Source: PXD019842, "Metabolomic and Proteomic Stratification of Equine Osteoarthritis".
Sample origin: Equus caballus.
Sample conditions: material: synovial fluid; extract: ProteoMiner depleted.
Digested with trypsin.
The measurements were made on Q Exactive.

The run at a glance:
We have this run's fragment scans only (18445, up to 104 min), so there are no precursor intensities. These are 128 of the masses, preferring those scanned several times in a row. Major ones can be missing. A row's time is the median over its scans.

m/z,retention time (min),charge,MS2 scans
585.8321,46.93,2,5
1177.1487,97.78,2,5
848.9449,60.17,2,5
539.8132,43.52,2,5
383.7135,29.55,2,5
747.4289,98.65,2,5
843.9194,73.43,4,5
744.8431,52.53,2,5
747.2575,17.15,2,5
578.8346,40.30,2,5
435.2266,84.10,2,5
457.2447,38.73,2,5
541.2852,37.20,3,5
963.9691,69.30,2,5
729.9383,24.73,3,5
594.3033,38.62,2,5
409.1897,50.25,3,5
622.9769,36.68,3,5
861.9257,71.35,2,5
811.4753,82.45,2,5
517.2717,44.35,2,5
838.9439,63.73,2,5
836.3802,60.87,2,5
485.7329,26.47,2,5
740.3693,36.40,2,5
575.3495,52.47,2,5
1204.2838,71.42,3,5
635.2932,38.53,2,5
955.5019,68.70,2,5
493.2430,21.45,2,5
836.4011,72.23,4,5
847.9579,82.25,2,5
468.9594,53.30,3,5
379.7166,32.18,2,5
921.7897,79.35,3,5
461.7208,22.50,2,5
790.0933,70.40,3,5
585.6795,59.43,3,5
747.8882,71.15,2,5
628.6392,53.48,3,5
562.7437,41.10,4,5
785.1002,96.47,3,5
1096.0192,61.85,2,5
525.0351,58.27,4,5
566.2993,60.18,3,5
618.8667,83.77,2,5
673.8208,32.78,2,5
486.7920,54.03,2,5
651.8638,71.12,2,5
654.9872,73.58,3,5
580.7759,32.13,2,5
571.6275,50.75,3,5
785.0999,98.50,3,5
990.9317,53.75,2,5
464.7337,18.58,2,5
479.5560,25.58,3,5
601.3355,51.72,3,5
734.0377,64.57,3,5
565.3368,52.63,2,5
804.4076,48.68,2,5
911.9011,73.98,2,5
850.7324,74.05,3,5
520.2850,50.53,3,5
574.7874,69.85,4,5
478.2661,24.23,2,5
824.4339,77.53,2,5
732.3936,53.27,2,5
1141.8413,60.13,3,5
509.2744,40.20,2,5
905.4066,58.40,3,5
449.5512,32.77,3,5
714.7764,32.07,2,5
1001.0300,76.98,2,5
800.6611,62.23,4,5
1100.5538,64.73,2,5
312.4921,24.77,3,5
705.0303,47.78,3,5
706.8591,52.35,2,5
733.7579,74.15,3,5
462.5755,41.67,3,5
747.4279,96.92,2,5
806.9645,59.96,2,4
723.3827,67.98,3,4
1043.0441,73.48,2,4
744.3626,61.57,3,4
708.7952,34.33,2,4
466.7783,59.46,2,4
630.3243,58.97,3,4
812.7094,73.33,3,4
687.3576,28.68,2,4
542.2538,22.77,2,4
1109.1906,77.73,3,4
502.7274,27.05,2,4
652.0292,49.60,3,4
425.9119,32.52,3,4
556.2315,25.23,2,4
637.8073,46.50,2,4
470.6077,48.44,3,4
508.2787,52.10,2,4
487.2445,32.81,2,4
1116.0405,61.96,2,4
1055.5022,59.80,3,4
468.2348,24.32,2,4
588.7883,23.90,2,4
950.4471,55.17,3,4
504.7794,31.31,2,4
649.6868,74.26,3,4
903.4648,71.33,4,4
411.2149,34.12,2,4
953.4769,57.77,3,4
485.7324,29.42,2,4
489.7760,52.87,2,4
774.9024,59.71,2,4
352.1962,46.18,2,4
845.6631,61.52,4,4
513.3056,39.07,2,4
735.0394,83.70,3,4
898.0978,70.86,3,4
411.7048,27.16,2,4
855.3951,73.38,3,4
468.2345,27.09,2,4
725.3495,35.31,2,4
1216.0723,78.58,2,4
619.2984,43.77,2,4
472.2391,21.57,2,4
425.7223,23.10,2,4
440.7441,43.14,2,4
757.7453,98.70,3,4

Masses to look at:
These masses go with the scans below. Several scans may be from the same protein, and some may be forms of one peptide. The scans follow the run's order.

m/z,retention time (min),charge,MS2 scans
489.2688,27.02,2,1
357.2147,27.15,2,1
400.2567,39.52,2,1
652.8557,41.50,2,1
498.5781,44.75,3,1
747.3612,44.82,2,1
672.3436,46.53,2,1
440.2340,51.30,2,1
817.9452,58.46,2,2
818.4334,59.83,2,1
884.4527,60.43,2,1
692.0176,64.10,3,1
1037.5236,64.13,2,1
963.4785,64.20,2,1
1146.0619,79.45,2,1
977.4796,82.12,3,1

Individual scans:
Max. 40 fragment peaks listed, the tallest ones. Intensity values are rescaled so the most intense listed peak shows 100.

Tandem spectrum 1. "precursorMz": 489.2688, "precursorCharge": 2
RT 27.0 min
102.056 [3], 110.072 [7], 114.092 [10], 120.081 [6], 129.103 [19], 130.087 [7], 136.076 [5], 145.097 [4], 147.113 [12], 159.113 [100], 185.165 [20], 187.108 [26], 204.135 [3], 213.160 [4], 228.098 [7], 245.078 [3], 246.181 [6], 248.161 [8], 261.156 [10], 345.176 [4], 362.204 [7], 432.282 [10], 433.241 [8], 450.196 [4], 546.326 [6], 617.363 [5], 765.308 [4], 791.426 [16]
Assigned peaks:
* 129.103 = y1-H2O
* 130.087 = y1-NH3
* 147.113 = y1
* 159.113 = a2
* 187.108 = b2
* 248.161 = y2
* 345.176 = y3-NH3
* 362.204 = y3
* 433.241 = y4
* 546.326 = y5
* 617.363 = y6
* 791.426 = y8
Assignment: SVSSALANTK
Estimated confidence: 99%

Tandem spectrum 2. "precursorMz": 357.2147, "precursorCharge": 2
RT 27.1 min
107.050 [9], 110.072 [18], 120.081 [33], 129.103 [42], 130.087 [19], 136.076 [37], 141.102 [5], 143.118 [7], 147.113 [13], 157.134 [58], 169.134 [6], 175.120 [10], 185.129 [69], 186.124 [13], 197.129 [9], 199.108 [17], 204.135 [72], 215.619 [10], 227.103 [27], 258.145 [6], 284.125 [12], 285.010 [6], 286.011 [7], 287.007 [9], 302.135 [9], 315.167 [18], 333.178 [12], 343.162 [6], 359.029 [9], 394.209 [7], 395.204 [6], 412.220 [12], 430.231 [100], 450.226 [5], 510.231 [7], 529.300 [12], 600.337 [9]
Assigned peaks:
* 129.103 = y1-H2O
* 130.087 = y1-NH3
* 147.113 = y1
* 157.134 = a2
* 169.134 = int VP-CO
* 185.129 = b2
* 186.124 = y2-H2O
* 197.129 = int VP
* 199.108 = int PE-CO
* 204.135 = y2
* 215.619 = y4^2+
* 227.103 = int PE
* 284.125 = int PEG
* 315.167 = y3-H2O
* 333.178 = y3
* 412.220 = y4-H2O
* 430.231 = y4
* 529.300 = y5
* 600.337 = y6
Assignment: LAVPEGK
Estimated confidence: 99%

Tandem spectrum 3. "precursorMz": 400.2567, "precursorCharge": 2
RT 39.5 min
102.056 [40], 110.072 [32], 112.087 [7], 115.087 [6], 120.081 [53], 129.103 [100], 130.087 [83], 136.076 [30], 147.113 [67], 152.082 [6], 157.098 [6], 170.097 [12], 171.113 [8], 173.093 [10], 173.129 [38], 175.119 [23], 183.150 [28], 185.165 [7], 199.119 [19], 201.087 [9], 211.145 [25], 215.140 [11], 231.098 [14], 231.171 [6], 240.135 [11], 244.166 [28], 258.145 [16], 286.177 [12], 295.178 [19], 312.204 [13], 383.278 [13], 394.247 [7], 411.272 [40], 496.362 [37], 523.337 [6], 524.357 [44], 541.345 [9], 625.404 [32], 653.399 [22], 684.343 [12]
Assigned peaks:
* 102.056 = imm(E)
* 129.103 = y1-H2O
* 130.087 = y1-NH3
* 147.113 = y1
* 258.145 = y2-H2O
* 383.278 = a4
* 394.247 = b4-NH3
* 411.272 = b4
* 496.362 = a5
* 524.357 = b5
* 625.404 = a6
* 653.399 = b6
Assignment: KKGPLEK
Estimated confidence: 55%

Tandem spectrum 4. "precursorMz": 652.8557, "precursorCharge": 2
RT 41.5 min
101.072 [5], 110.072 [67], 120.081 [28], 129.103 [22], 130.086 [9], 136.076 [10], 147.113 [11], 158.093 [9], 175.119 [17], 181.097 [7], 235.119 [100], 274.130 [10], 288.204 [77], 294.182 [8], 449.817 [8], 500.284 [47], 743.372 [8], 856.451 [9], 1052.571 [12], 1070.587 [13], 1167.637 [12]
Assigned peaks:
* 101.072 = imm(Q)
* 110.072 = imm(H)
* 158.093 = y1-NH3
* 175.119 = y1
* 235.119 = b2
* 288.204 = y2
* 500.284 = y4
* 743.372 = y6
* 856.451 = y7
* 1052.571 = y9-H2O
* 1070.587 = y9
* 1167.637 = y10
Assignment: HPTLLQDPDLR
Estimated confidence: 99%

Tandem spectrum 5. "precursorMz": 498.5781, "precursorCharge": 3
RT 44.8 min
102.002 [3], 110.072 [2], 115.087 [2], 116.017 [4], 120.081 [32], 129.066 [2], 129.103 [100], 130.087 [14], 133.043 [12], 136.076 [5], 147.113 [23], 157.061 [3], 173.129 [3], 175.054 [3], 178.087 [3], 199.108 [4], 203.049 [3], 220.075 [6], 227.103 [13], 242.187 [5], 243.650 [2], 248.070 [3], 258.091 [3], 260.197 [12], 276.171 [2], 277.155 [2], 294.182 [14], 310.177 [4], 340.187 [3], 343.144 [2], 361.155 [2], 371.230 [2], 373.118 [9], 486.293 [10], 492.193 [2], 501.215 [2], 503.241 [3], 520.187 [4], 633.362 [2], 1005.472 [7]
Assigned peaks:
* 120.081 = imm(F)
* 129.103 = y1-H2O
* 130.087 = y1-NH3
* 133.043 = a1
* 147.113 = y1
* 220.075 = a2
* 242.187 = y2-H2O
* 243.650 = y4^2+
* 248.070 = b2
* 260.197 = y2
* 340.187 = int PEI
* 343.144 = b3-H2O
* 361.155 = b3
* 371.230 = y3-H2O
* 373.118 = int PC[Carbamidomethyl]D
* 486.293 = y4
* 501.215 = int KPC[Carbamidomethyl]D
* 503.241 = y8^2+
* 520.187 = int PC[Carbamidomethyl]DF
* 633.362 = y5
* 1005.472 = y8
Assignment: C[Carbamidomethyl]SLKPC[Carbamidomethyl]DFPEIK
Estimated confidence: 99%

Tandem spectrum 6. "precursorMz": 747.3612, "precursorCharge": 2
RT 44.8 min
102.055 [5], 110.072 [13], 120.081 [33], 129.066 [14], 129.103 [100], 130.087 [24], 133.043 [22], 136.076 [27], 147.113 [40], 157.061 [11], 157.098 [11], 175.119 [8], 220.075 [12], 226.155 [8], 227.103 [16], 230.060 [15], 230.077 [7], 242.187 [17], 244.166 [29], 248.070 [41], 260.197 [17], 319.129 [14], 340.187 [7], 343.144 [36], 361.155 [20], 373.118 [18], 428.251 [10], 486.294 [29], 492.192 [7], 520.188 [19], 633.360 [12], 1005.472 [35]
Same neutral mass as scan 5, in a different charge state and at about the same time. Shared peaks include scan 5's b2, b3, y1, y2, y4, y5 and y8.
Assigned peaks:
* 102.055 = imm(E)
* 120.081 = imm(F)
* 129.103 = y1-H2O
* 130.087 = y1-NH3
* 133.043 = a1
* 147.113 = y1
* 220.075 = a2
* 226.155 = int KP
* 227.103 = int PE
* 230.060 = b2-H2O
* 242.187 = y2-H2O
* 248.070 = b2
* 260.197 = y2
* 340.187 = int PEI
* 343.144 = b3-H2O
* 361.155 = b3
* 373.118 = int PC[Carbamidomethyl]D
* 486.294 = y4
* 520.188 = int PC[Carbamidomethyl]DF
* 633.360 = y5
* 1005.472 = y8
Assignment: C[Carbamidomethyl]SLKPC[Carbamidomethyl]DFPEIK
Estimated confidence: 99%

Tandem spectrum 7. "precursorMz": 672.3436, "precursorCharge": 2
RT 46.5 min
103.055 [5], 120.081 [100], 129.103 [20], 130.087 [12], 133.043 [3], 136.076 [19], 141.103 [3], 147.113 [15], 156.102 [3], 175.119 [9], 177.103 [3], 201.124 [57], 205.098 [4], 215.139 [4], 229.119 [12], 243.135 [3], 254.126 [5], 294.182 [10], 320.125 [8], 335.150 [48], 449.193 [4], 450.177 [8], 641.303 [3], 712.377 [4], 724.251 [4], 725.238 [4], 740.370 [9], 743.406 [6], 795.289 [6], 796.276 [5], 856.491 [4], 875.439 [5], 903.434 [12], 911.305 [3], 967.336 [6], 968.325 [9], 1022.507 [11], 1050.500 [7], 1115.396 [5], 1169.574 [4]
Assigned peaks:
* 120.081 = imm(F)
* 129.103 = y1-H2O
* 130.087 = y1-NH3
* 136.076 = imm(Y)
* 147.113 = y1
* 254.126 = b2-NH3
* 294.182 = y2
* 641.303 = b5
* 712.377 = a6
* 740.370 = b6
* 875.439 = a7
* 903.434 = b7
* 1022.507 = a8
* 1050.500 = b8
Assignment: NRPE[Carbamidomethyl]SVYFFK
Estimated confidence: 50%
Also possible: [Carbamidomethyl]-NRPESVYFFK (confidence 5%)

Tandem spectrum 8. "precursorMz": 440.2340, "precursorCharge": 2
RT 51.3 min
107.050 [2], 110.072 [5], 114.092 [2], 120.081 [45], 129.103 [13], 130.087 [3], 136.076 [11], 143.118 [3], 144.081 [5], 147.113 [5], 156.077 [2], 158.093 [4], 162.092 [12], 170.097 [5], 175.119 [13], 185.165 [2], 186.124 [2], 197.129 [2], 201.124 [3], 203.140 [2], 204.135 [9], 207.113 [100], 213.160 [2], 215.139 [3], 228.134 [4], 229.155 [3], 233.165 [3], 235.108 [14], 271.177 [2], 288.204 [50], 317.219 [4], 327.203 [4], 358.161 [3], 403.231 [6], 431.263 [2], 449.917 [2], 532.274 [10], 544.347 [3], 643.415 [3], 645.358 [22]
Assigned peaks:
* 120.081 = imm(F)
* 158.093 = y1-NH3
* 175.119 = y1
* 207.113 = a2
* 235.108 = b2
* 271.177 = y2-NH3
* 288.204 = y2
* 358.161 = int LED
* 403.231 = y3
* 532.274 = y4
* 645.358 = y5
Assignment: SFLEDIR
Estimated confidence: 50%
Also possible: SFLEDLR (confidence 50%)
Probably co-isolated: SFVLNLGK/2 at m/z 439.26, with y1 147.113, y2 204.135, y3 317.219, y4 431.263, y5 544.347, y6 643.415

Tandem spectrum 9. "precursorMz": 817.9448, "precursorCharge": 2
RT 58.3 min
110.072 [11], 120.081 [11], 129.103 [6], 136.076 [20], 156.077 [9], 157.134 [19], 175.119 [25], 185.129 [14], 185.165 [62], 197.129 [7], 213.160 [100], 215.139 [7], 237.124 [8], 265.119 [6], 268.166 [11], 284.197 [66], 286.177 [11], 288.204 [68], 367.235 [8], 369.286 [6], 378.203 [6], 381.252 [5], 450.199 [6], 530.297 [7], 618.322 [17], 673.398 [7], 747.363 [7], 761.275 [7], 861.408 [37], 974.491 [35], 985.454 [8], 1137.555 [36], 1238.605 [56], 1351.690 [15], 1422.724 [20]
Assigned peaks:
* 136.076 = imm(Y)
* 157.134 = int LA-CO
* 175.119 = y1
* 185.129 = int LA
* 185.165 = a2
* 197.129 = int IT-H2O
* 213.160 = b2
* 215.139 = int IT
* 237.124 = int TY-CO
* 265.119 = int TY
* 268.166 = int AIT-H2O
* 284.197 = b3
* 286.177 = int AIT
* 288.204 = y2
* 378.203 = int ITY
* 618.322 = y5
* 747.363 = y6
* 861.408 = y7
* 974.491 = y8
* 1137.555 = y9
* 1238.605 = y10
* 1351.690 = y11
* 1422.724 = y12
Assignment: VLAITYLNESQDLR
Estimated confidence: 99%

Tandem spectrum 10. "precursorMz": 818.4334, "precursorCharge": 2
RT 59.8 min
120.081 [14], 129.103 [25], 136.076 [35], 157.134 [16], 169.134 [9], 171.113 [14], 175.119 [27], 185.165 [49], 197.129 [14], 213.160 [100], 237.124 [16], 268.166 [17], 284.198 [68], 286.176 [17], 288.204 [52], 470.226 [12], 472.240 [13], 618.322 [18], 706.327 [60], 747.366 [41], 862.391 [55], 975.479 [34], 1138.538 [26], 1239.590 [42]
Against scan 9, this peptide measures about 0.98 Da heavier. Shared peaks include scan 9's b2, b3, y1, y2, y5 and y6. Moved by the same mass: that scan's y7 to 862.391, y8 to 975.479, y9 to 1138.538, y10 to 1239.590.
Assigned peaks:
* 136.076 = imm(Y)
* 175.119 = y1
* 185.165 = a2
* 213.160 = b2
* 268.166 = int AIT-H2O
* 284.198 = b3
* 286.176 = int AIT
* 288.204 = y2
* 618.322 = y5
* 747.366 = y6
* 862.391 = y7
* 975.479 = y8
* 1138.538 = y9
* 1239.590 = y10
Assignment: VLAITYLN[Deamidated]ESQDLR
Estimated confidence: 99%

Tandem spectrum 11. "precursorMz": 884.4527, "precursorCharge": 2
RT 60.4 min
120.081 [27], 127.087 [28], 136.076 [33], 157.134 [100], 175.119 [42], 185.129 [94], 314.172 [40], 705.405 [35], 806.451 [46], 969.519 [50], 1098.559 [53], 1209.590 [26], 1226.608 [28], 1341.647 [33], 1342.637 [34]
Assigned peaks:
* 120.081 = imm(F)
* 136.076 = imm(Y)
* 157.134 = a2
* 175.119 = y1
* 185.129 = b2
* 314.172 = b3
* 705.405 = y6
* 806.451 = y7
* 969.519 = y8
* 1098.559 = y9
* 1209.590 = y10-NH3
* 1226.608 = y10
* 1341.647 = y11
Assignment: ALELDQEYTFGQVVR
Estimated confidence: 99%

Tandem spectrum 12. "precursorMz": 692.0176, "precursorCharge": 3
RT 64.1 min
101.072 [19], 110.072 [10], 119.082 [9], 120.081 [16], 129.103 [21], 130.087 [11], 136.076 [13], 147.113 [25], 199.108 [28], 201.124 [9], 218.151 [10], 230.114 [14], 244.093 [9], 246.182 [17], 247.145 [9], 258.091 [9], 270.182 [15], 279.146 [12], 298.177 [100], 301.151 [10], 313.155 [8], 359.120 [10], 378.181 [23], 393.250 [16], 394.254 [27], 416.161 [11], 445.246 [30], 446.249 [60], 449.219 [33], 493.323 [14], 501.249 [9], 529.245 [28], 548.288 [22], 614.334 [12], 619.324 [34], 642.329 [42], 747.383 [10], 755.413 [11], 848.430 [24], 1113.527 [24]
Assigned peaks:
* 101.072 = imm(Q)
* 129.103 = y1-H2O
* 130.087 = y1-NH3
* 147.113 = y1
* 201.124 = y2-NH3
* 218.151 = y2
* 301.151 = int TQA
* 359.120 = int QDD
* 378.181 = y3
* 416.161 = int PC[Carbamidomethyl]SA
* 449.219 = y4
* 501.249 = a5
* 529.245 = b5
* 548.288 = y5
* 614.334 = a6
* 619.324 = y6
* 642.329 = b6
* 747.383 = y7
* 755.413 = b7
* 848.430 = y8
* 1113.527 = b10
Assignment: IPC[Carbamidomethyl]SALLQDDITQAVAC[Carbamidomethyl]AK
Estimated confidence: 99%

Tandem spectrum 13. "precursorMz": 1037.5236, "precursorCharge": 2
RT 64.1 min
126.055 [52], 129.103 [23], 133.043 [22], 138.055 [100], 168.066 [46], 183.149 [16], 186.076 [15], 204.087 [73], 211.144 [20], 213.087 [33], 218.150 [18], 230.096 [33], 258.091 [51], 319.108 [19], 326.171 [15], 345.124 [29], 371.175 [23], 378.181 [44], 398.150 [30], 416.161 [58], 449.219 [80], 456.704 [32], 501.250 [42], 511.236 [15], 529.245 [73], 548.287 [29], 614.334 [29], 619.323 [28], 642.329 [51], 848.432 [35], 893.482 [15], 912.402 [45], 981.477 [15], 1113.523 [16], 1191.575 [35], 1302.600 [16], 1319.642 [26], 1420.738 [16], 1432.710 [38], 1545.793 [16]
Same neutral mass as scan 12, in a different charge state and at about the same time. The peaks in common include scan 12's b6, b10, y2, y3, y4, y5, y6 and y8.
Assigned peaks:
* 129.103 = y1-H2O
* 133.043 = imm(C(cam))
* 183.149 = a2
* 211.144 = b2
* 218.150 = y2
* 230.096 = int PC[Carbamidomethyl]-CO
* 258.091 = int PC[Carbamidomethyl]
* 319.108 = int C[Carbamidomethyl]SA
* 345.124 = int PC[Carbamidomethyl]S
* 371.175 = b3
* 378.181 = y3
* 416.161 = int PC[Carbamidomethyl]SA
* 449.219 = y4
* 501.250 = a5
* 511.236 = b5-H2O
* 529.245 = b5
* 548.287 = y5
* 614.334 = a6
* 619.323 = y6
* 642.329 = b6
* 848.432 = y8
* 981.477 = b9-NH3
* 1113.523 = b10
* 1191.575 = y11
* 1302.600 = y12-NH3
* 1432.710 = y13
* 1545.793 = y14
Assignment: IPC[Carbamidomethyl]SALLQDDITQAVAC[Carbamidomethyl]AK
Estimated confidence: 99%

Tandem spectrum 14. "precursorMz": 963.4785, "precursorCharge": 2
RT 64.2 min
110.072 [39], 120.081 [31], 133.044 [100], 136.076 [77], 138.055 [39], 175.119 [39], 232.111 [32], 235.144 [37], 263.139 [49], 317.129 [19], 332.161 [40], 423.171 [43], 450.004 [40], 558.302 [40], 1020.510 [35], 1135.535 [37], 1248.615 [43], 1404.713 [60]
Assigned peaks:
* 120.081 = imm(F)
* 133.044 = imm(C(cam))
* 136.076 = imm(Y)
* 175.119 = y1
* 235.144 = a2
* 263.139 = b2
* 317.129 = int C[Carbamidomethyl]VG
* 423.171 = b3
* 1020.510 = y8
* 1135.535 = y9
* 1248.615 = y10
* 1404.713 = y12
Assignment: VYC[Carbamidomethyl]VGVLDFEQAQLER
Estimated confidence: 90%

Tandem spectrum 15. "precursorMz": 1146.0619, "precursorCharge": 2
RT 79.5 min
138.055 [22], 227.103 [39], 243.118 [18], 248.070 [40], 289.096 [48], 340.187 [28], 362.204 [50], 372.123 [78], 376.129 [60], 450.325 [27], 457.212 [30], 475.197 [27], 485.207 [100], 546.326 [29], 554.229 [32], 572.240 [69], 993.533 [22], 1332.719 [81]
Assigned peaks:
* 227.103 = int PE
* 248.070 = int SC[Carbamidomethyl]
* 289.096 = int C[Carbamidomethyl]Q
* 340.187 = int PEI
* 362.204 = y3
* 372.123 = b3
* 376.129 = int SC[Carbamidomethyl]Q
* 457.212 = a4
* 475.197 = int SC[Carbamidomethyl]QV
* 485.207 = b4
* 546.326 = y5
* 554.229 = b5-H2O
* 572.240 = b5
* 993.533 = y9
* 1332.719 = y12
Assignment: C[Pyro-carbamidomethyl]VEISC[Carbamidomethyl]QVPEILNGYAISQK
Estimated confidence: 40%

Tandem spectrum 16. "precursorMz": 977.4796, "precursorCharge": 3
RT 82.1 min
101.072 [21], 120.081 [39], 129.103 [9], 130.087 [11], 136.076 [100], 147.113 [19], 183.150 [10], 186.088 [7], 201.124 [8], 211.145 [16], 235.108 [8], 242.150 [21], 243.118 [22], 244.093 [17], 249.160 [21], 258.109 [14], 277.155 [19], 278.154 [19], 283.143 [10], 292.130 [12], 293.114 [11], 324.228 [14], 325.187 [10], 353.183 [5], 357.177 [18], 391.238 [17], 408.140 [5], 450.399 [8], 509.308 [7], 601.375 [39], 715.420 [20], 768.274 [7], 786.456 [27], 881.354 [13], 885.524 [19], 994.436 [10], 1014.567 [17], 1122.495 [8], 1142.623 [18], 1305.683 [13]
Assigned peaks:
* 101.072 = imm(Q)
* 120.081 = imm(F)
* 129.103 = y1-H2O
* 130.087 = y1-NH3
* 136.076 = imm(Y)
* 147.113 = y1
* 183.150 = int PL-CO
* 186.088 = int AN
* 211.145 = int PL
* 242.150 = int LQ
* 244.093 = int QD
* 249.160 = a2
* 258.109 = int QE
* 277.155 = b2
* 278.154 = y2
* 283.143 = int ANP
* 292.130 = int YQ
* 293.114 = int YE
* 324.228 = int PLL
* 325.187 = int NPL
* 357.177 = int LQD
* 391.238 = y3
* 408.140 = int YED
* 601.375 = y5
* 715.420 = y6
* 786.456 = y7
* 881.354 = b8
* 885.524 = y8
* 994.436 = b9
* 1014.567 = y9
* 1122.495 = b10
* 1142.623 = y10
* 1305.683 = y11
Assignment: IYEDSDSALQLQDFYQEVANPLLMK
Estimated confidence: 99%

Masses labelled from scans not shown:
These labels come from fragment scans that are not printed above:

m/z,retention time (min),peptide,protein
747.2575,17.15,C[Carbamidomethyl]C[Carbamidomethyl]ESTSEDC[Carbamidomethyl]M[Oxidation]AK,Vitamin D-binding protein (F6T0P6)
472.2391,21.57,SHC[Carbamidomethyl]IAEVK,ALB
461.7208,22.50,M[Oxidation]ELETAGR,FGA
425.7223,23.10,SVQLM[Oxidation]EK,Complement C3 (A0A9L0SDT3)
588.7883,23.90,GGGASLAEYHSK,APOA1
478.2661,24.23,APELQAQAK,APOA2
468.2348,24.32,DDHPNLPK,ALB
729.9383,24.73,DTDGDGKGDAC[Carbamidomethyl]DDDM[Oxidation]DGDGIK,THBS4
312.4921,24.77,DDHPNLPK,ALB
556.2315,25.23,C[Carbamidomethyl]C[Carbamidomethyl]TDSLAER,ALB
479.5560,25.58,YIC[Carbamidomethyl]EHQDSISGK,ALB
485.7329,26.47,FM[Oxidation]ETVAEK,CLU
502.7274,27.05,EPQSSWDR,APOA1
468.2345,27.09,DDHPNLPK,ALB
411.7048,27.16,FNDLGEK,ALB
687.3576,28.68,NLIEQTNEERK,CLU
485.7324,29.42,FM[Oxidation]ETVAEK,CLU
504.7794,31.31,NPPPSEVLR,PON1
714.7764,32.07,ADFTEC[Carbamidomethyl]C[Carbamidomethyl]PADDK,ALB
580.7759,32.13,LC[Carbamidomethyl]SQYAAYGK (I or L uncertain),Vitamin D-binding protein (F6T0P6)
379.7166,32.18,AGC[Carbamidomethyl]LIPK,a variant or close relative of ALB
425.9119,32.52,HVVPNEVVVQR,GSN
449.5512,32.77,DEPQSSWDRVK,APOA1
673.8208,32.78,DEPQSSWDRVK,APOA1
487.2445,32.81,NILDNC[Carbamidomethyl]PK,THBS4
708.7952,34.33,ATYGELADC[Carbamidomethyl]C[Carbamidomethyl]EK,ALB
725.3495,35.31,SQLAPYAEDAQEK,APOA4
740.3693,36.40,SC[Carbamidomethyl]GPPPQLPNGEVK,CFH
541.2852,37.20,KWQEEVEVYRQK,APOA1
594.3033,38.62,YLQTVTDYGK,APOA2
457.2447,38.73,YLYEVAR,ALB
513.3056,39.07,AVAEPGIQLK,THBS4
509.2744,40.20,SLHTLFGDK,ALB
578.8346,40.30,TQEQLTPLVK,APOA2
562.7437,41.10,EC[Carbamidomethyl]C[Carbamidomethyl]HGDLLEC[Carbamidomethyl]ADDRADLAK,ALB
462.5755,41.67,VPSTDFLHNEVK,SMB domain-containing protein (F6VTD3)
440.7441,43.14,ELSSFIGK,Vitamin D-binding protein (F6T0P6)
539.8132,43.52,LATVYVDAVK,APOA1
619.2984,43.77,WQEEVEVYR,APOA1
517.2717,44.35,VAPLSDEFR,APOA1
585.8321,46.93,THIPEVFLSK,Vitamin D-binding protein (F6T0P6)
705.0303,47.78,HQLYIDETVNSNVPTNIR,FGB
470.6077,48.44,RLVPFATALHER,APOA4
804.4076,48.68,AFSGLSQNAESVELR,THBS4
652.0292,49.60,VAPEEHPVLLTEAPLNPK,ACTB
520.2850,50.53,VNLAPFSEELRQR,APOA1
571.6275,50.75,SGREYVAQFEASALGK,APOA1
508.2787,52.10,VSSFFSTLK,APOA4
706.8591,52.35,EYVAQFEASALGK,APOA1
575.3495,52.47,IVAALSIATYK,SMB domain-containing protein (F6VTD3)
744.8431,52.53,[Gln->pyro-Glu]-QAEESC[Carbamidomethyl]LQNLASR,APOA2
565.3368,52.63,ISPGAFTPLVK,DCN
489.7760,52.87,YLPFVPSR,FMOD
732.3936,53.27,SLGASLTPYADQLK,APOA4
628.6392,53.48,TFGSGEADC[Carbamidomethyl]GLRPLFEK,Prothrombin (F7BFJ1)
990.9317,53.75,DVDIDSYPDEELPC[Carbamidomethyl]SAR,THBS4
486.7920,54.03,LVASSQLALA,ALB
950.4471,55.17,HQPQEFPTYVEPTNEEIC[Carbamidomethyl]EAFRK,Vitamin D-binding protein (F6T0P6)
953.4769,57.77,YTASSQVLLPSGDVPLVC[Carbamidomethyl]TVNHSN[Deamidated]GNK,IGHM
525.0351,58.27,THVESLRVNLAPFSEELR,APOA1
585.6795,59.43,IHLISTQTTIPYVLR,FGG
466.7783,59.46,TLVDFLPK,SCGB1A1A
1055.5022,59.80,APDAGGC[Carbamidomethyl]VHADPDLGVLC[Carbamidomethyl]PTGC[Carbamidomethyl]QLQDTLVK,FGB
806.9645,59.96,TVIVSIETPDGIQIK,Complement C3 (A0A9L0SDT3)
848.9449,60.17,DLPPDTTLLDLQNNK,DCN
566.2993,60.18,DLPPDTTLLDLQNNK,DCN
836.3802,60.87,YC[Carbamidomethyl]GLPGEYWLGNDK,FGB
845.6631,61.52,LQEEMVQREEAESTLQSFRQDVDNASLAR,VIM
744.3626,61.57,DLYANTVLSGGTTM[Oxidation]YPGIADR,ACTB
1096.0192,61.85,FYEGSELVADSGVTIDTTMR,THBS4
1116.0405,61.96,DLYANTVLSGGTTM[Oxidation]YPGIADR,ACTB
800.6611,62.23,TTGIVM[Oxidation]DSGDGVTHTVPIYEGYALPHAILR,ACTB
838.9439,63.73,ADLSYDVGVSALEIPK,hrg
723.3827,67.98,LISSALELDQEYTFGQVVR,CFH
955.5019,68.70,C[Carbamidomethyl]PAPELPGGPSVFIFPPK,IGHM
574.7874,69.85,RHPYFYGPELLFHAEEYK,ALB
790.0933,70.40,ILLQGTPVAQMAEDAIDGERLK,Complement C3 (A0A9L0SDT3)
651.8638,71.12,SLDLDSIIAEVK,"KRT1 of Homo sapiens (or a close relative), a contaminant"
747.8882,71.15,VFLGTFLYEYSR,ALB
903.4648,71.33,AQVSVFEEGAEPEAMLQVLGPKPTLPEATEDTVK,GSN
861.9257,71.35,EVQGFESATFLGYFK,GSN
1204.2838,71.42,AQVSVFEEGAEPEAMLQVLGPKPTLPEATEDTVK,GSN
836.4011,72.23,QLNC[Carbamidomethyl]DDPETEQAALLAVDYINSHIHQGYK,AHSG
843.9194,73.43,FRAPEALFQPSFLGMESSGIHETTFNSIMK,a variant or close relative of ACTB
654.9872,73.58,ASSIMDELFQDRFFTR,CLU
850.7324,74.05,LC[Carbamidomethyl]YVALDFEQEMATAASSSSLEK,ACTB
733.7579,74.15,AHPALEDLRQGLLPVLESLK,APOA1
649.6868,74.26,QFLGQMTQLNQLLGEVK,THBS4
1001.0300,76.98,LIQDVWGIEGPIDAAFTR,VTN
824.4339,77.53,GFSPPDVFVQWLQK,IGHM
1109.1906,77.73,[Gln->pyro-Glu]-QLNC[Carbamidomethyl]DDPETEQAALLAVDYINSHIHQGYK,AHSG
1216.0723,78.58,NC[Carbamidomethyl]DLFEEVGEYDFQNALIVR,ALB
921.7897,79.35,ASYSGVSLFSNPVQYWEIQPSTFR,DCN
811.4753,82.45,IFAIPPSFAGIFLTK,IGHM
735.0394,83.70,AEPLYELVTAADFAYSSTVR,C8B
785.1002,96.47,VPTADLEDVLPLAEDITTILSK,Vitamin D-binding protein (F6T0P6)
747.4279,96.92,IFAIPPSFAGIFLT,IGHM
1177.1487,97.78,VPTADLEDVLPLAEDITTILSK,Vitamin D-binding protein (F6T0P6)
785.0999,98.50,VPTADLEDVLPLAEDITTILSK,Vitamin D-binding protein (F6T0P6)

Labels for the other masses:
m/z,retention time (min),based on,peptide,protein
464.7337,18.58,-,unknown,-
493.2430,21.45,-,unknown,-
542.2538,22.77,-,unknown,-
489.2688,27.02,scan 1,SVSSALANTK,hrg
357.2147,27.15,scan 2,LAVPEGK,APOB
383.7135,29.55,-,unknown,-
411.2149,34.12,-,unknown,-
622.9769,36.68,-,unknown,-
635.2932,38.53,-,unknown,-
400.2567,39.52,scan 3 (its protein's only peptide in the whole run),KKGPLEK (uncertain),"C25H9orf43, if the peptide is right (rests on one peptide)"
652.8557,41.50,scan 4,HPTLLQDPDLR,SNX2
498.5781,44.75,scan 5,C[Carbamidomethyl]SLKPC[Carbamidomethyl]DFPEIK,CFH
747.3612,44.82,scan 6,C[Carbamidomethyl]SLKPC[Carbamidomethyl]DFPEIK,CFH
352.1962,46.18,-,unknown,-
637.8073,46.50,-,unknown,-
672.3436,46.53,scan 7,NRPE[Carbamidomethyl]SVYFFK (only a guess),"SMB domain-containing protein (F6VTD3), if the peptide is right"
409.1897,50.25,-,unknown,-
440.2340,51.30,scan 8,SFLEDIR (I or L uncertain),BPIFA2
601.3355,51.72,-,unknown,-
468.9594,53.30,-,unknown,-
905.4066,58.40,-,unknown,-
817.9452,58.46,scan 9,VLAITYLNESQDLR,hrg
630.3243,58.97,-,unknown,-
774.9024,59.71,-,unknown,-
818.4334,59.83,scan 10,VLAITYLN[Deamidated]ESQDLR,hrg
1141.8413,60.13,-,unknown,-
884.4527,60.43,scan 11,ALELDQEYTFGQVVR,CFH
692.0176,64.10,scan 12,IPC[Carbamidomethyl]SALLQDDITQAVAC[Carbamidomethyl]AK,LYZ
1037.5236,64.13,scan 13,IPC[Carbamidomethyl]SALLQDDITQAVAC[Carbamidomethyl]AK,LYZ
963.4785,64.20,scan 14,VYC[Carbamidomethyl]VGVLDFEQAQLER,ANTXR2
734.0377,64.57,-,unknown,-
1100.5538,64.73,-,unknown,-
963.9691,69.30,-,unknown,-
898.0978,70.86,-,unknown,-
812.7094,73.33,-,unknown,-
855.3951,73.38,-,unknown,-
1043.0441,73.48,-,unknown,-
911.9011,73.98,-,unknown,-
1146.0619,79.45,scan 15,C[Pyro-carbamidomethyl]VEISC[Carbamidomethyl]QVPEILNGYAISQK (only a guess),"CFH, if the peptide is right"
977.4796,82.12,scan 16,IYEDSDSALQLQDFYQEVANPLLMK,ITIH4
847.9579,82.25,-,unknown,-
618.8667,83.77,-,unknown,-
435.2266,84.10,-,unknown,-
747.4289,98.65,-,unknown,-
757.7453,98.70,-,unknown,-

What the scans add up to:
- Scans 1, 9 and 10: 2 peptides of Histidine-rich glycoprotein (hrg, A0A915VF08). These scans cover residues 110-123 and 133-142 of its 509 residues.
- Scans 5, 6 and 11: 2 peptides of Complement factor H (CFH, F7E3H8). These scans cover residues 169-183 and 328-339 of its 1192 residues. Scan 15 may belong here too.